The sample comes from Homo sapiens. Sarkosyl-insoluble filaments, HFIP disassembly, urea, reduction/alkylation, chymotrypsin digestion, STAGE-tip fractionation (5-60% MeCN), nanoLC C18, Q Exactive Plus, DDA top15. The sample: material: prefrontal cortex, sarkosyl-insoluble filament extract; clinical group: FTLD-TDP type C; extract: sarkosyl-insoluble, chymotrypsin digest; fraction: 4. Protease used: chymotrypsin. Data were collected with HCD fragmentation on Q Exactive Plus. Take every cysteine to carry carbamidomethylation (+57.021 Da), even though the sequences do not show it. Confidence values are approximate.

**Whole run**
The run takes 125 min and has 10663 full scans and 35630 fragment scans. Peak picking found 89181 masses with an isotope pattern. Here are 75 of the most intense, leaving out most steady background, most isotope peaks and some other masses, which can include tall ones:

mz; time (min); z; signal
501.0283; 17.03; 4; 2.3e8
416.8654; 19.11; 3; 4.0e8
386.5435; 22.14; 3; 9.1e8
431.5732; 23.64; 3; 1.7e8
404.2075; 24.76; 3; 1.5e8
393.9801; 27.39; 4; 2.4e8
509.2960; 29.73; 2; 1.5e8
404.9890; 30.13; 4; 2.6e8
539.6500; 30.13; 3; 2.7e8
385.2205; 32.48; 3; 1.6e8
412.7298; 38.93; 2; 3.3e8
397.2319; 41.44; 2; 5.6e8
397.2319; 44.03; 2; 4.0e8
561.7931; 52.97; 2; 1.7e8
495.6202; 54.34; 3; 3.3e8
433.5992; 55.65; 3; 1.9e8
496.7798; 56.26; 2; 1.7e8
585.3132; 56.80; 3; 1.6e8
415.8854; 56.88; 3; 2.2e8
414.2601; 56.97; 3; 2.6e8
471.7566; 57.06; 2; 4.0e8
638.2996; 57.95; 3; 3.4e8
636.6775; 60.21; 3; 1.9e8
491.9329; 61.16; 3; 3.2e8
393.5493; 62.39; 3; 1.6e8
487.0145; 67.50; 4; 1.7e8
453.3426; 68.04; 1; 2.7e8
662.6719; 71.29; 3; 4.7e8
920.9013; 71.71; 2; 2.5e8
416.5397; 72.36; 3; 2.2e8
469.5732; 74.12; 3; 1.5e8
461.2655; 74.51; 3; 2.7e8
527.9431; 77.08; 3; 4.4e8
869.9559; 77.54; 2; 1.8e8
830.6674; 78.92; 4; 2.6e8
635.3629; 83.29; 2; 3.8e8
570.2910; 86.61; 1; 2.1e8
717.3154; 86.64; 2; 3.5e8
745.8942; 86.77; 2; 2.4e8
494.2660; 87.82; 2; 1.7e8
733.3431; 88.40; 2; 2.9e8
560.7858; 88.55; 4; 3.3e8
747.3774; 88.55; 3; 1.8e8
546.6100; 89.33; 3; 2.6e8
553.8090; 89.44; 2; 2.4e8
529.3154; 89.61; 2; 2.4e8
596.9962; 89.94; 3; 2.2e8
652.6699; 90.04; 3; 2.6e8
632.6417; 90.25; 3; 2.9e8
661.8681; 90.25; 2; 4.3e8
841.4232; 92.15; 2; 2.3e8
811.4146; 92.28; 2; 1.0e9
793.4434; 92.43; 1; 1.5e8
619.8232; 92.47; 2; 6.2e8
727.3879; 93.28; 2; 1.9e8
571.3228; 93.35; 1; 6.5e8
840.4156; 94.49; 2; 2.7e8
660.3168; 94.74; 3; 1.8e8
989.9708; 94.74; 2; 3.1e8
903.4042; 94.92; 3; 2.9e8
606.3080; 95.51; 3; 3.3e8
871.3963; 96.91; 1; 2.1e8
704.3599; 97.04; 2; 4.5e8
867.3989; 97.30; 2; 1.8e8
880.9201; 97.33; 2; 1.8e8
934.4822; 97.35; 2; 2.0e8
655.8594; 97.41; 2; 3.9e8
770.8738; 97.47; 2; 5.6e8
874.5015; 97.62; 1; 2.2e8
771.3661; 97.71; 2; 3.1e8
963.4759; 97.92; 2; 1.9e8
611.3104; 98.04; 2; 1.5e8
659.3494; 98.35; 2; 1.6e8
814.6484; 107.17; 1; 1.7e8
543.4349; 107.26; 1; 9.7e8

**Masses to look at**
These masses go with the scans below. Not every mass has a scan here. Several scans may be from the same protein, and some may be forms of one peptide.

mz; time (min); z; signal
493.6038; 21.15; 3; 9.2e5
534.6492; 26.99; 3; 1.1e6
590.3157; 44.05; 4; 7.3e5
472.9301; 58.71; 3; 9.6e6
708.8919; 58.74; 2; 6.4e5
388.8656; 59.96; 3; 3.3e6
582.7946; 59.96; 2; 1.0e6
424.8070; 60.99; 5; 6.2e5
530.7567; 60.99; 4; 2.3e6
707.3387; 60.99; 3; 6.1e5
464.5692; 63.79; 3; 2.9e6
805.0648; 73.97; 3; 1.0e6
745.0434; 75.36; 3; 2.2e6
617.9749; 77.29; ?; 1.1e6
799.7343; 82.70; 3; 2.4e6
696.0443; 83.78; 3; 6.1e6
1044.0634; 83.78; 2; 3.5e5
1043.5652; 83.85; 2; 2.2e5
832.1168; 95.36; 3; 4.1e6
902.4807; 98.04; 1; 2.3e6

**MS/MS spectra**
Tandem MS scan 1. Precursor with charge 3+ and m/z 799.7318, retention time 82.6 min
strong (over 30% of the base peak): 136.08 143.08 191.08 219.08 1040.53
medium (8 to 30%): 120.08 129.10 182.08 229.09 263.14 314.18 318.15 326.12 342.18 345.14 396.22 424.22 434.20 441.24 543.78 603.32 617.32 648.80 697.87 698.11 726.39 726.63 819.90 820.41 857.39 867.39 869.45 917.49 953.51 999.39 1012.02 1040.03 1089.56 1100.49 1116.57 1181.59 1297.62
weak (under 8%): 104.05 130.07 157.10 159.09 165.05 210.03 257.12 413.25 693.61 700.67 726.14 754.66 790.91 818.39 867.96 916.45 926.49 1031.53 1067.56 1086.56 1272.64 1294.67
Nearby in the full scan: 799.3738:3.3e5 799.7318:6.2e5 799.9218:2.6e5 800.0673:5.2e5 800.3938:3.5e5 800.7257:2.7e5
Peptide call: SMVGGNLVINNPDKQKDAGIYY as its M+1 isotope 65% or SMVGGN(+0.98)LVINNPDKQKDAGIYY 20%
A deamidated peptide is hard to tell from a heavier isotope of the unmodified one.
From: Contactin-1 (CNTN1, Q12860)
Assigned peaks, assuming the first:
182.08 → y1
345.14 → y2
819.90 → y14^2+
869.45 → y15^2+
1040.03 → y19^2+
1089.56 → y20^2+
219.08 → b2
318.15 → b3
1067.56 → y9-H2O
191.08 → a2
229.09 → internal-GGN
342.18 → internal-INN
441.24 → internal-VINN
104.05 → Imm-M
136.08 → Imm-Y
820.41 → y14^2+ 13C
1040.53 → y19^2+ 13C

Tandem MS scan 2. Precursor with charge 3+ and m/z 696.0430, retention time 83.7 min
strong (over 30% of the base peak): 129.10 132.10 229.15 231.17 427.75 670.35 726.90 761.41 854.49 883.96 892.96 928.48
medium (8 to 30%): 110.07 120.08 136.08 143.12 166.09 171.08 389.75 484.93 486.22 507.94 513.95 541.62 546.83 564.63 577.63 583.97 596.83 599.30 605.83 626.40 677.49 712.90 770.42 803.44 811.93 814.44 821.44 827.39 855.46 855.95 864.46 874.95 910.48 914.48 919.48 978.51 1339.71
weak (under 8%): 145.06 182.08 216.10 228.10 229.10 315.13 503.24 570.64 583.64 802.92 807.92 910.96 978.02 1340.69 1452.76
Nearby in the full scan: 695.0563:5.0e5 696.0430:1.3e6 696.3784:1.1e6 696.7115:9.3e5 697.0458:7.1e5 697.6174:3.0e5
Peptide call: RKVLEPMPSTAEISTSGAVL 98%
From: Contactin-1 (CNTN1, Q12860)
Assigned peaks:
132.10 → y1
231.17 → y2
626.40 → b5
854.49 → b7
427.75 → b7^2+
605.83 → b11^2+
1339.71 → b12
670.35 → b12^2+
726.90 → b13^2+
770.42 → b14^2+
892.96 → b17^2+
928.48 → b18^2+
978.02 → b19^2+
596.83 → b11-H2O^2+
761.41 → b14-H2O^2+
811.93 → b15-H2O^2+
883.96 → b17-H2O^2+
919.48 → b18-H2O^2+
145.06 → internal-SG
216.10 → internal-SGA
229.10 → internal-PM
486.22 → internal-PSTAE
599.30 → internal-PSTAEI
978.51 → b19^2+ 13C

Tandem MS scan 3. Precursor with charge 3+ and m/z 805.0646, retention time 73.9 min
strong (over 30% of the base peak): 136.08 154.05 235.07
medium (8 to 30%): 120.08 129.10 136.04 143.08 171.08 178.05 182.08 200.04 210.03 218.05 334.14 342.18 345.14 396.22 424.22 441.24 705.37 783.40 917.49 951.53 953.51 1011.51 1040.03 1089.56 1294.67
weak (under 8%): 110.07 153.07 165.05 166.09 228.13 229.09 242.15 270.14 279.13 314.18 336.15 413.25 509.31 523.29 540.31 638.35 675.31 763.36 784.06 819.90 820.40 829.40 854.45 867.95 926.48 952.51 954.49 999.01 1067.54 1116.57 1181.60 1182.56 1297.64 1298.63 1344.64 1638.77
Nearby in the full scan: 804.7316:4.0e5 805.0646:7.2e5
Peptide call: SM(+15.99)VGGNLVINNPDKQKDAGIYY as its M+1 isotope 90%
From: Contactin-1 (CNTN1, Q12860)
Assigned peaks:
182.08 → y1
345.14 → y2
829.40 → y7
1297.64 → y11
763.36 → y13^2+
819.90 → y14^2+
1011.51 → y18^2+
1040.03 → y19^2+
1089.56 → y20^2+
235.07 → b2
334.14 → b3
675.31 → b7
1067.54 → y9-H2O
1182.56 → y10-H2O
171.08 → b2-CH4SO
270.14 → b3-CH4SO
783.40 → b15-H2O^2+
228.13 → internal-NL
229.09 → internal-NN
242.15 → internal-AGI
342.18 → internal-INN
441.24 → internal-VINN
136.08 → Imm-Y
820.40 → y14^2+ 13C

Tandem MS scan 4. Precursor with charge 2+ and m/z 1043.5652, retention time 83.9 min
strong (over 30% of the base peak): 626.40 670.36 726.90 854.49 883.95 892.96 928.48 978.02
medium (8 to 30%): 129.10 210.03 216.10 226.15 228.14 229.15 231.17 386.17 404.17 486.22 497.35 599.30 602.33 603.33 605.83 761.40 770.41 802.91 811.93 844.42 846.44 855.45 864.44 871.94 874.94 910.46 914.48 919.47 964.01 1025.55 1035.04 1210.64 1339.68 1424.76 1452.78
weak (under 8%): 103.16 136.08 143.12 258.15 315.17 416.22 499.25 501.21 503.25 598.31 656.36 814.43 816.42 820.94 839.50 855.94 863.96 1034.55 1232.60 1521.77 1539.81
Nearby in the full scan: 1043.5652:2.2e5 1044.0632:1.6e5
The same neutral mass as scan 2, in a different charge state and at about the same time. Shared peaks include scan 2's b11^2+, b12^2+, b13^2+, b14^2+, b17^2+, b18^2+, b19^2+ and y2.
Peptide call: RKVLEPMPSTAEISTSGAVL 99%
From: Contactin-1 (CNTN1, Q12860)
Assigned peaks:
231.17 → y2
497.35 → b4
626.40 → b5
854.49 → b7
605.83 → b11^2+
670.36 → b12^2+
1452.78 → b13
726.90 → b13^2+
1539.81 → b14
770.41 → b14^2+
820.94 → b15^2+
892.96 → b17^2+
928.48 → b18^2+
978.02 → b19^2+
761.40 → b14-H2O^2+
811.93 → b15-H2O^2+
855.45 → b16-H2O^2+
855.94 → b16-NH3^2+
883.95 → b17-H2O^2+
919.47 → b18-H2O^2+
1034.55 → p-H2O^2+
1035.04 → p-NH3^2+
216.10 → internal-SGA
228.14 → internal-GAV
315.17 → internal-SGAV
486.22 → internal-PSTAE
599.30 → internal-PSTAEI

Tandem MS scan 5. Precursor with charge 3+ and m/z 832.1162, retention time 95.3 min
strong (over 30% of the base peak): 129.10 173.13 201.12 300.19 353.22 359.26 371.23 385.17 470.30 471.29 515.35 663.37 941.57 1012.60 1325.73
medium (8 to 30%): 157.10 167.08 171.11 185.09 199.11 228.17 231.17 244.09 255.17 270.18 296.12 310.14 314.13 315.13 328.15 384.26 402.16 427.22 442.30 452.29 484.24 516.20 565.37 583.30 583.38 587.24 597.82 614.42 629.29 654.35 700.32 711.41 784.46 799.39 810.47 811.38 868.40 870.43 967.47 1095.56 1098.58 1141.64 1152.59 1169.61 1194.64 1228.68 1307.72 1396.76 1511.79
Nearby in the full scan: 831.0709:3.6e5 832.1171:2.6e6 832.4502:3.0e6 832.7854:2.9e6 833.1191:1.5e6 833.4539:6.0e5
Peptide call: SLVAVINSAQDAPSEAPTEVGVKVL 99%
From: Contactin-1 (CNTN1, Q12860)
Assigned peaks:
231.17 → y2
359.26 → y3
515.35 → y5
614.42 → y6
941.57 → y9
471.29 → y9^2+
1012.60 → y10
1141.64 → y11
1228.68 → y12
1325.73 → y13
663.37 → y13^2+
1396.76 → y14
1511.79 → y15
201.12 → b2
300.19 → b3
371.23 → b4
470.30 → b5
583.38 → b6
784.46 → b8
1098.58 → b11
1169.61 → b12
1307.72 → y13-H2O
353.22 → b4-H2O
452.29 → b5-H2O
565.37 → b6-H2O
1152.59 → b12-NH3
173.13 → a2
442.30 → a5
129.10 → internal-VG-CO
157.10 → internal-VG
167.08 → internal-PS-H2O
171.11 → internal-VA
185.09 → internal-PS
199.11 → internal-PT
228.17 → internal-VK
244.09 → internal-QD
270.18 → internal-VAV
296.12 → internal-PSE-H2O
310.14 → internal-PTE-H2O
314.13 → internal-PSE
315.13 → internal-AQD
328.15 → internal-PTE
384.26 → internal-VGVK
385.17 → internal-APSE
402.16 → internal-SAQD
427.22 → internal-PTEV
484.24 → internal-PTEVG
583.30 → internal-PTEVGV

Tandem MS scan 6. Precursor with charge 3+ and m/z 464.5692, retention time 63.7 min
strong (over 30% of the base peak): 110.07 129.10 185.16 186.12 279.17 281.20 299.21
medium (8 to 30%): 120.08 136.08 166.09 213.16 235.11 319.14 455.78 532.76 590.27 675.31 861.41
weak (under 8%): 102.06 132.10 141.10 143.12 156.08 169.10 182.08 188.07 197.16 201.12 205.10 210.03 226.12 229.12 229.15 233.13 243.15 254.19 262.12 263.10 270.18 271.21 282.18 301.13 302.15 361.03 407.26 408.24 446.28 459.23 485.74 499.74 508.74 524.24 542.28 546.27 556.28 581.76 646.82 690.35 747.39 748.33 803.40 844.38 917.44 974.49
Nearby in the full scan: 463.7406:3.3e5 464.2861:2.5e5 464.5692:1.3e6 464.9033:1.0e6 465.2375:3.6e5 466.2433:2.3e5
Peptide call: VIDFNKENIHY 99%
From: Contactin-1 (CNTN1, Q12860)
Assigned peaks:
182.08 → y1
319.14 → y2
546.27 → y4
675.31 → y5
803.40 → y6
917.44 → y7
459.23 → y7^2+
532.76 → y8^2+
590.27 → y9^2+
646.82 → y10^2+
213.16 → b2
301.13 → y2-H2O
524.24 → y8-NH3^2+
581.76 → y9-NH3^2+
185.16 → a2
102.06 → Imm-E
110.07 → Imm-H
120.08 → Imm-F
136.08 → Imm-Y

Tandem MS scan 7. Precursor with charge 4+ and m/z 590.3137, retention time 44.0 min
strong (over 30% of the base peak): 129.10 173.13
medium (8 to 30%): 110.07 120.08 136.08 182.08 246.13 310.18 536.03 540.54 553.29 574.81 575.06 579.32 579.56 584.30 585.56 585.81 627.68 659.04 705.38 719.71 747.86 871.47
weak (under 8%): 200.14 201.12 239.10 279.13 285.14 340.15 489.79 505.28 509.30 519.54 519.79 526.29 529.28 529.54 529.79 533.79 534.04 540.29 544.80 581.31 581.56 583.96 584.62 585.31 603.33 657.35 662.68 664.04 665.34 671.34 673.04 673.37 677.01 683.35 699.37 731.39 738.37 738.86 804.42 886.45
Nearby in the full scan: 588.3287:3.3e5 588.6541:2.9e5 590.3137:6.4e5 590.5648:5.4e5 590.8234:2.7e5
Peptide call: no confident match

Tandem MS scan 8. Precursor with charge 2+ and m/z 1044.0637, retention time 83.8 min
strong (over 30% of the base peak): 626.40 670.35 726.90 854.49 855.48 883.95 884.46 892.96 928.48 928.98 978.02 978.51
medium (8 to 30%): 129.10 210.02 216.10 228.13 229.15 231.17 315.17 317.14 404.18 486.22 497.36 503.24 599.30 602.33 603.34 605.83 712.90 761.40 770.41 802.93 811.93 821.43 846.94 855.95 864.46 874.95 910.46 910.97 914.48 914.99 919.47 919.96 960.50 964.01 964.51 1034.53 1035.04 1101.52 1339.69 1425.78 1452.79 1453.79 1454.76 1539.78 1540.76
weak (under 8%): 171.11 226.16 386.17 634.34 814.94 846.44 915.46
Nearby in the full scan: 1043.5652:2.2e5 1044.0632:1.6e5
Peptide call: RKVLEPMPSTAEISTSGAVL as its M+1 isotope 99%
From: Contactin-1 (CNTN1, Q12860)
Assigned peaks:
231.17 → y2
634.34 → y7
497.36 → b4
626.40 → b5
854.49 → b7
605.83 → b11^2+
1339.69 → b12
670.35 → b12^2+
1452.79 → b13
726.90 → b13^2+
770.41 → b14^2+
864.46 → b16^2+
892.96 → b17^2+
928.48 → b18^2+
978.02 → b19^2+
811.93 → b15-H2O^2+
855.95 → b16-NH3^2+
883.95 → b17-H2O^2+
919.47 → b18-H2O^2+
919.96 → b18-NH3^2+
1035.04 → p-NH3^2+
171.11 → internal-AV
216.10 → internal-SGA
228.13 → internal-GAV
315.17 → internal-SGAV
317.14 → internal-TSGA
486.22 → internal-PSTAE
599.30 → internal-PSTAEI
884.46 → b17-H2O^2+ 13C
928.98 → b18^2+ 13C
978.51 → b19^2+ 13C
1453.79 → b13 13C

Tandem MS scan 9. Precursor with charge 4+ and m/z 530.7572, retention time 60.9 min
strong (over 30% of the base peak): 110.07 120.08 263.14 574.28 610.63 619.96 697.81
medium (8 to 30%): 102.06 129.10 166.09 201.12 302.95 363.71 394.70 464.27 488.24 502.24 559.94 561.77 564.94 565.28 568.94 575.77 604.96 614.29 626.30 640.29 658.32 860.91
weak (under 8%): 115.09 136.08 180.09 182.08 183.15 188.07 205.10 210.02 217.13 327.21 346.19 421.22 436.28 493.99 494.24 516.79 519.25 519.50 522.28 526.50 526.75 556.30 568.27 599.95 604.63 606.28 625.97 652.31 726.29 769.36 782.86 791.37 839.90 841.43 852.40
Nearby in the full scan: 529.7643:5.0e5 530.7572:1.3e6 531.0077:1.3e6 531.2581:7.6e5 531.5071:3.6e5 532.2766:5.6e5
Peptide call: CRVTRDGSAFEDGLRHPF 99%
From: Double-stranded RNA-specific adenosine deaminase (ADAR, P55265)
Assigned peaks:
166.09 → y1
263.14 → y2
556.30 → y4
363.71 → y6^2+
841.43 → y7
421.22 → y7^2+
568.94 → y15^3+
394.70 → b6^2+
502.24 → b9^2+
575.77 → b10^2+
640.29 → b11^2+
697.81 → b12^2+
782.86 → b14^2+
860.91 → b15^2+
574.28 → b15^3+
619.96 → b16^3+
652.31 → b17^3+
852.40 → b15-NH3^2+
526.50 → p-NH3^4+
201.12 → internal-VT
327.21 → internal-GLR
464.27 → internal-GLRH
102.06 → Imm-E
110.07 → Imm-H
120.08 → Imm-F
526.75 → p-NH3^4+ 13C

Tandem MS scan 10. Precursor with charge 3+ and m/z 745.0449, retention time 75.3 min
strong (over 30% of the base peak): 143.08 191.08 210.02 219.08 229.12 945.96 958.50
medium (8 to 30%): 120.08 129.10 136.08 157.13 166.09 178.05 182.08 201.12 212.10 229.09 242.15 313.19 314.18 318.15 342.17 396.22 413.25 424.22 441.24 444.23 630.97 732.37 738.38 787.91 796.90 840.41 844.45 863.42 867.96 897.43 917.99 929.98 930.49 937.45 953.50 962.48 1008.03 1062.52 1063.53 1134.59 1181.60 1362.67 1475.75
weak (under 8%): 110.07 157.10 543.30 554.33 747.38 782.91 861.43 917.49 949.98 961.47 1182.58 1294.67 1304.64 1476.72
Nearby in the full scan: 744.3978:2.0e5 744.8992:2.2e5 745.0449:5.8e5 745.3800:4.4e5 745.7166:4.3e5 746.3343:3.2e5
Peptide call: SMVGGNLVINNPDKQKDAGIY 90%
From: Contactin-1 (CNTN1, Q12860)
Assigned peaks:
182.08 → y1
1134.59 → y10
1362.67 → y12
1475.75 → y13
738.38 → y13^2+
787.91 → y14^2+
844.45 → y15^2+
929.98 → y17^2+
958.50 → y18^2+
1008.03 → y19^2+
219.08 → b2
318.15 → b3
949.98 → y18-NH3^2+
961.47 → b19-NH3^2+
191.08 → a2
229.09 → internal-GGN
441.24 → internal-VINN
136.08 → Imm-Y
930.49 → y17^2+ 13C
Likely interfering peptide: AIGALTTQPESPRF, charge 2, m/z 744.39; its peaks: y1 166.09, b3 242.15, b4 313.19, y6 732.37, y9 1062.52

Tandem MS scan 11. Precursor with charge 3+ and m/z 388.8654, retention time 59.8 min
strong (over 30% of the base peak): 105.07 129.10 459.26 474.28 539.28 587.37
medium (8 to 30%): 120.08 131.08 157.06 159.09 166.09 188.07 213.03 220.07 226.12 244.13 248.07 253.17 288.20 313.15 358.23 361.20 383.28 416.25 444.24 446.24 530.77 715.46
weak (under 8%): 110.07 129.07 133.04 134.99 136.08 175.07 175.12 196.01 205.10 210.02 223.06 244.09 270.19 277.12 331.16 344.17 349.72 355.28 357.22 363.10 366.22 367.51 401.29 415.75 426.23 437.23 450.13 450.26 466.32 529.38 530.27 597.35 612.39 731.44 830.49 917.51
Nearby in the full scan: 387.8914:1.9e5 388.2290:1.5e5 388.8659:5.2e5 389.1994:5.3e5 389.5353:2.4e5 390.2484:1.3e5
Peptide call: SCSDKILRW 99%
From: Double-stranded RNA-specific adenosine deaminase (ADAR, P55265)
Assigned peaks:
205.10 → y1
361.20 → y2
474.28 → y3
587.37 → y4
715.46 → y5
358.23 → y5^2+
830.49 → y6
415.75 → y6^2+
459.26 → y7^2+
539.28 → y8^2+
248.07 → b2
450.13 → b4
344.17 → y2-NH3
349.72 → y5-NH3^2+
450.26 → y7-H2O^2+
530.27 → y8-H2O^2+
530.77 → y8-NH3^2+
220.07 → a2
244.13 → internal-DK
270.19 → internal-LR
313.15 → internal-SDK-H2O
331.16 → internal-SDK
363.10 → internal-CSD
383.28 → internal-ILR
444.24 → internal-SDKI
133.04 → Imm-C(cam)
159.09 → Imm-W

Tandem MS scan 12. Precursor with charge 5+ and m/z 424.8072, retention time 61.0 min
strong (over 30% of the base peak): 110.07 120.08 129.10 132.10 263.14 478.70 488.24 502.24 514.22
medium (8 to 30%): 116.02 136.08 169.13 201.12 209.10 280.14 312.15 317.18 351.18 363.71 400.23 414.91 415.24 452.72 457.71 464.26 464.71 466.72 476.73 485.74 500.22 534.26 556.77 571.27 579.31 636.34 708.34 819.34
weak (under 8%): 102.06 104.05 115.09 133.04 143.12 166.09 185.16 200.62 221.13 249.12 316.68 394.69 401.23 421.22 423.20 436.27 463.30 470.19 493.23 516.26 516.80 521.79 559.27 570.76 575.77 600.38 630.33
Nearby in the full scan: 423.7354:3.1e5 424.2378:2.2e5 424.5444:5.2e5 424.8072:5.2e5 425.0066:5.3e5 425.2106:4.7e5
The same neutral mass as scan 9, in a different charge state and at about the same time. The peaks in common include that scan's b6^2+, b9^2+, b10^2+, y1, y2, y6^2+ and y7^2+.
Peptide call: CRVTRDGSAFEDGLRHPF 99%
From: Double-stranded RNA-specific adenosine deaminase (ADAR, P55265)
Assigned peaks:
166.09 → y1
263.14 → y2
363.71 → y6^2+
421.22 → y7^2+
485.74 → y8^2+
559.27 → y9^2+
394.69 → b6^2+
423.20 → b7^2+
466.72 → b8^2+
502.24 → b9^2+
575.77 → b10^2+
476.73 → y8-H2O^2+
500.22 → b4-NH3
457.71 → b8-H2O^2+
493.23 → b9-H2O^2+
133.04 → a1
102.06 → Imm-E
110.07 → Imm-H
120.08 → Imm-F

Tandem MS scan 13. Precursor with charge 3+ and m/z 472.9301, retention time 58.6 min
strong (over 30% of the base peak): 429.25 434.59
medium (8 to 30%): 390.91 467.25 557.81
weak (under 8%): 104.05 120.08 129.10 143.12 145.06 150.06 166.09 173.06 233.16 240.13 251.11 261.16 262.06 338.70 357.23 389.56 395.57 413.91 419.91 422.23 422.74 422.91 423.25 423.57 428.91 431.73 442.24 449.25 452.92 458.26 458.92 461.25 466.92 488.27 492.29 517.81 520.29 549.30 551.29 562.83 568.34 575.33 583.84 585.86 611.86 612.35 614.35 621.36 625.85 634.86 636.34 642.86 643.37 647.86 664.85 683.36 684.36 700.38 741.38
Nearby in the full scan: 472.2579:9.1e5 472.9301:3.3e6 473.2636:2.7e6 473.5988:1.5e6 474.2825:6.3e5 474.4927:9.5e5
Peptide call: DGIRLGERLRTM 99%
From: Double-stranded RNA-specific adenosine deaminase (ADAR, P55265)
Assigned peaks:
150.06 → y1
251.11 → y2
520.29 → y4
338.70 → y5^2+
431.73 → y7^2+
488.27 → y8^2+
434.59 → y11^3+
173.06 → b2
442.24 → b4
612.35 → b6
741.38 → b7
449.25 → b8^2+
583.84 → b10^2+
557.81 → y9-NH3^2+
614.35 → y10-NH3^2+
642.86 → y11-NH3^2+
575.33 → b10-NH3^2+
625.85 → b11-NH3^2+
145.06 → a2
466.92 → p-H2O^3+
467.25 → p-NH3^3+
104.05 → Imm-M
643.37 → y11-NH3^2+ 13C

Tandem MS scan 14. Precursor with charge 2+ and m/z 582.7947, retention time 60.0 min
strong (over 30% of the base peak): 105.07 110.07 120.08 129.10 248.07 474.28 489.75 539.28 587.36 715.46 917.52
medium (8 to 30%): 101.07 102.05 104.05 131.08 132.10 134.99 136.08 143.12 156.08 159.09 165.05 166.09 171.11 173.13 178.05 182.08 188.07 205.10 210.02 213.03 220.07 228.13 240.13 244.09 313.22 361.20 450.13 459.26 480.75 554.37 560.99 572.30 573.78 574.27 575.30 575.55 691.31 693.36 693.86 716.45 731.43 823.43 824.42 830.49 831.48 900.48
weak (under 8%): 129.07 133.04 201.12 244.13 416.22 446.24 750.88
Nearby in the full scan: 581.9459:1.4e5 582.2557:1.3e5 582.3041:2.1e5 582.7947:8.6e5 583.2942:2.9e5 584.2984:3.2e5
Same neutral mass as scan 11, at another charge and at about the same time. The peaks in common include that scan's y1, y2, y3, y4, y5, y6, y7^2+ and y8^2+.
Peptide call: SCSDKILRW 99%
From: Double-stranded RNA-specific adenosine deaminase (ADAR, P55265)
Assigned peaks:
205.10 → y1
361.20 → y2
474.28 → y3
587.36 → y4
715.46 → y5
830.49 → y6
917.52 → y7
459.26 → y7^2+
539.28 → y8^2+
248.07 → b2
450.13 → b4
691.31 → b6
480.75 → b8^2+
220.07 → a2
573.78 → p-H2O^2+
133.04 → Imm-C(cam)
159.09 → Imm-W

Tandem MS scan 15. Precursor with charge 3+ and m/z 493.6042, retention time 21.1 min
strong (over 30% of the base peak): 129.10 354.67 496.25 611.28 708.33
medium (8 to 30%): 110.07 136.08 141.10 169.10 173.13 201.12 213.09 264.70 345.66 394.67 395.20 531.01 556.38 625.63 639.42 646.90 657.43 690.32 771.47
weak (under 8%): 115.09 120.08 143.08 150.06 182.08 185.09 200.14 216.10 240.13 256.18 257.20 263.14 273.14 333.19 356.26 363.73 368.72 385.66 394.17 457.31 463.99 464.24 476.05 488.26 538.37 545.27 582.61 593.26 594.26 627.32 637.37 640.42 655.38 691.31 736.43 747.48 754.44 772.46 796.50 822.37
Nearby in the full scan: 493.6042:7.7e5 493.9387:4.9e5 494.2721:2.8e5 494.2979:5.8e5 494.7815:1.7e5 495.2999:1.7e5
Peptide call: KKVTVTNPDTGRY 99%
From: Contactin-1 (CNTN1, Q12860)
Assigned peaks:
182.08 → y1
395.20 → y3
496.25 → y4
611.28 → y5
708.33 → y6
354.67 → y6^2+
822.37 → y7
257.20 → b2
129.10 → b2^2+
356.26 → b3
457.31 → b4
556.38 → b5
657.43 → b6
771.47 → b7
593.26 → y5-H2O
690.32 → y6-H2O
691.31 → y6-NH3
345.66 → y6-H2O^2+
538.37 → b5-H2O
639.42 → b6-H2O
754.44 → b7-NH3
173.13 → internal-VT-CO
185.09 → internal-PD-CO
201.12 → internal-VT
213.09 → internal-PD
216.10 → internal-TN
136.08 → Imm-Y

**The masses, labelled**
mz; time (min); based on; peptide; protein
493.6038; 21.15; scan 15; KKVTVTNPDTGRY; CNTN1
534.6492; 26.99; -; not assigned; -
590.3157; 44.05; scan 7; not assigned; -
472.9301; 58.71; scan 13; DGIRLGERLRTM; ADAR
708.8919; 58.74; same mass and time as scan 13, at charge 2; DGIRLGERLRTM; ADAR
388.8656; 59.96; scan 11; SCSDKILRW; ADAR
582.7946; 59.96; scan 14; SCSDKILRW; ADAR
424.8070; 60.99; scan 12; CRVTRDGSAFEDGLRHPF; ADAR
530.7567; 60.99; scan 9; CRVTRDGSAFEDGLRHPF; ADAR
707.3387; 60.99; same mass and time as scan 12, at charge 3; CRVTRDGSAFEDGLRHPF; ADAR
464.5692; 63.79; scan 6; VIDFNKENIHY; CNTN1
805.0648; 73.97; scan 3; SM(+15.99)VGGNLVINNPDKQKDAGIYY as its M+1 isotope; CNTN1
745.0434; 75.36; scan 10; SMVGGNLVINNPDKQKDAGIY; CNTN1
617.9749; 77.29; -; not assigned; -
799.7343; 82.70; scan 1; SMVGGNLVINNPDKQKDAGIYY as its M+1 isotope (uncertain); CNTN1
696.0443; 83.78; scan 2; RKVLEPMPSTAEISTSGAVL; CNTN1
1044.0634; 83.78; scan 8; RKVLEPMPSTAEISTSGAVL as its M+1 isotope; CNTN1
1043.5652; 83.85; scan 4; RKVLEPMPSTAEISTSGAVL; CNTN1
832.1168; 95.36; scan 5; SLVAVINSAQDAPSEAPTEVGVKVL; CNTN1
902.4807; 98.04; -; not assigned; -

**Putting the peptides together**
- Scans 1, 2, 3, 4, 5, 6, 8, 10 and 15: 6 peptides of Contactin-1 (CNTN1, Q12860). These scans cover residues 92-113, 276-295, 546-556, 755-767 and 796-820 of its 1018 residues.
- Scans 9, 11, 12, 13 and 14: 3 peptides of Double-stranded RNA-specific adenosine deaminase (ADAR, P55265). These scans cover residues 1023-1043 and 1082-1099 of its 1226 residues.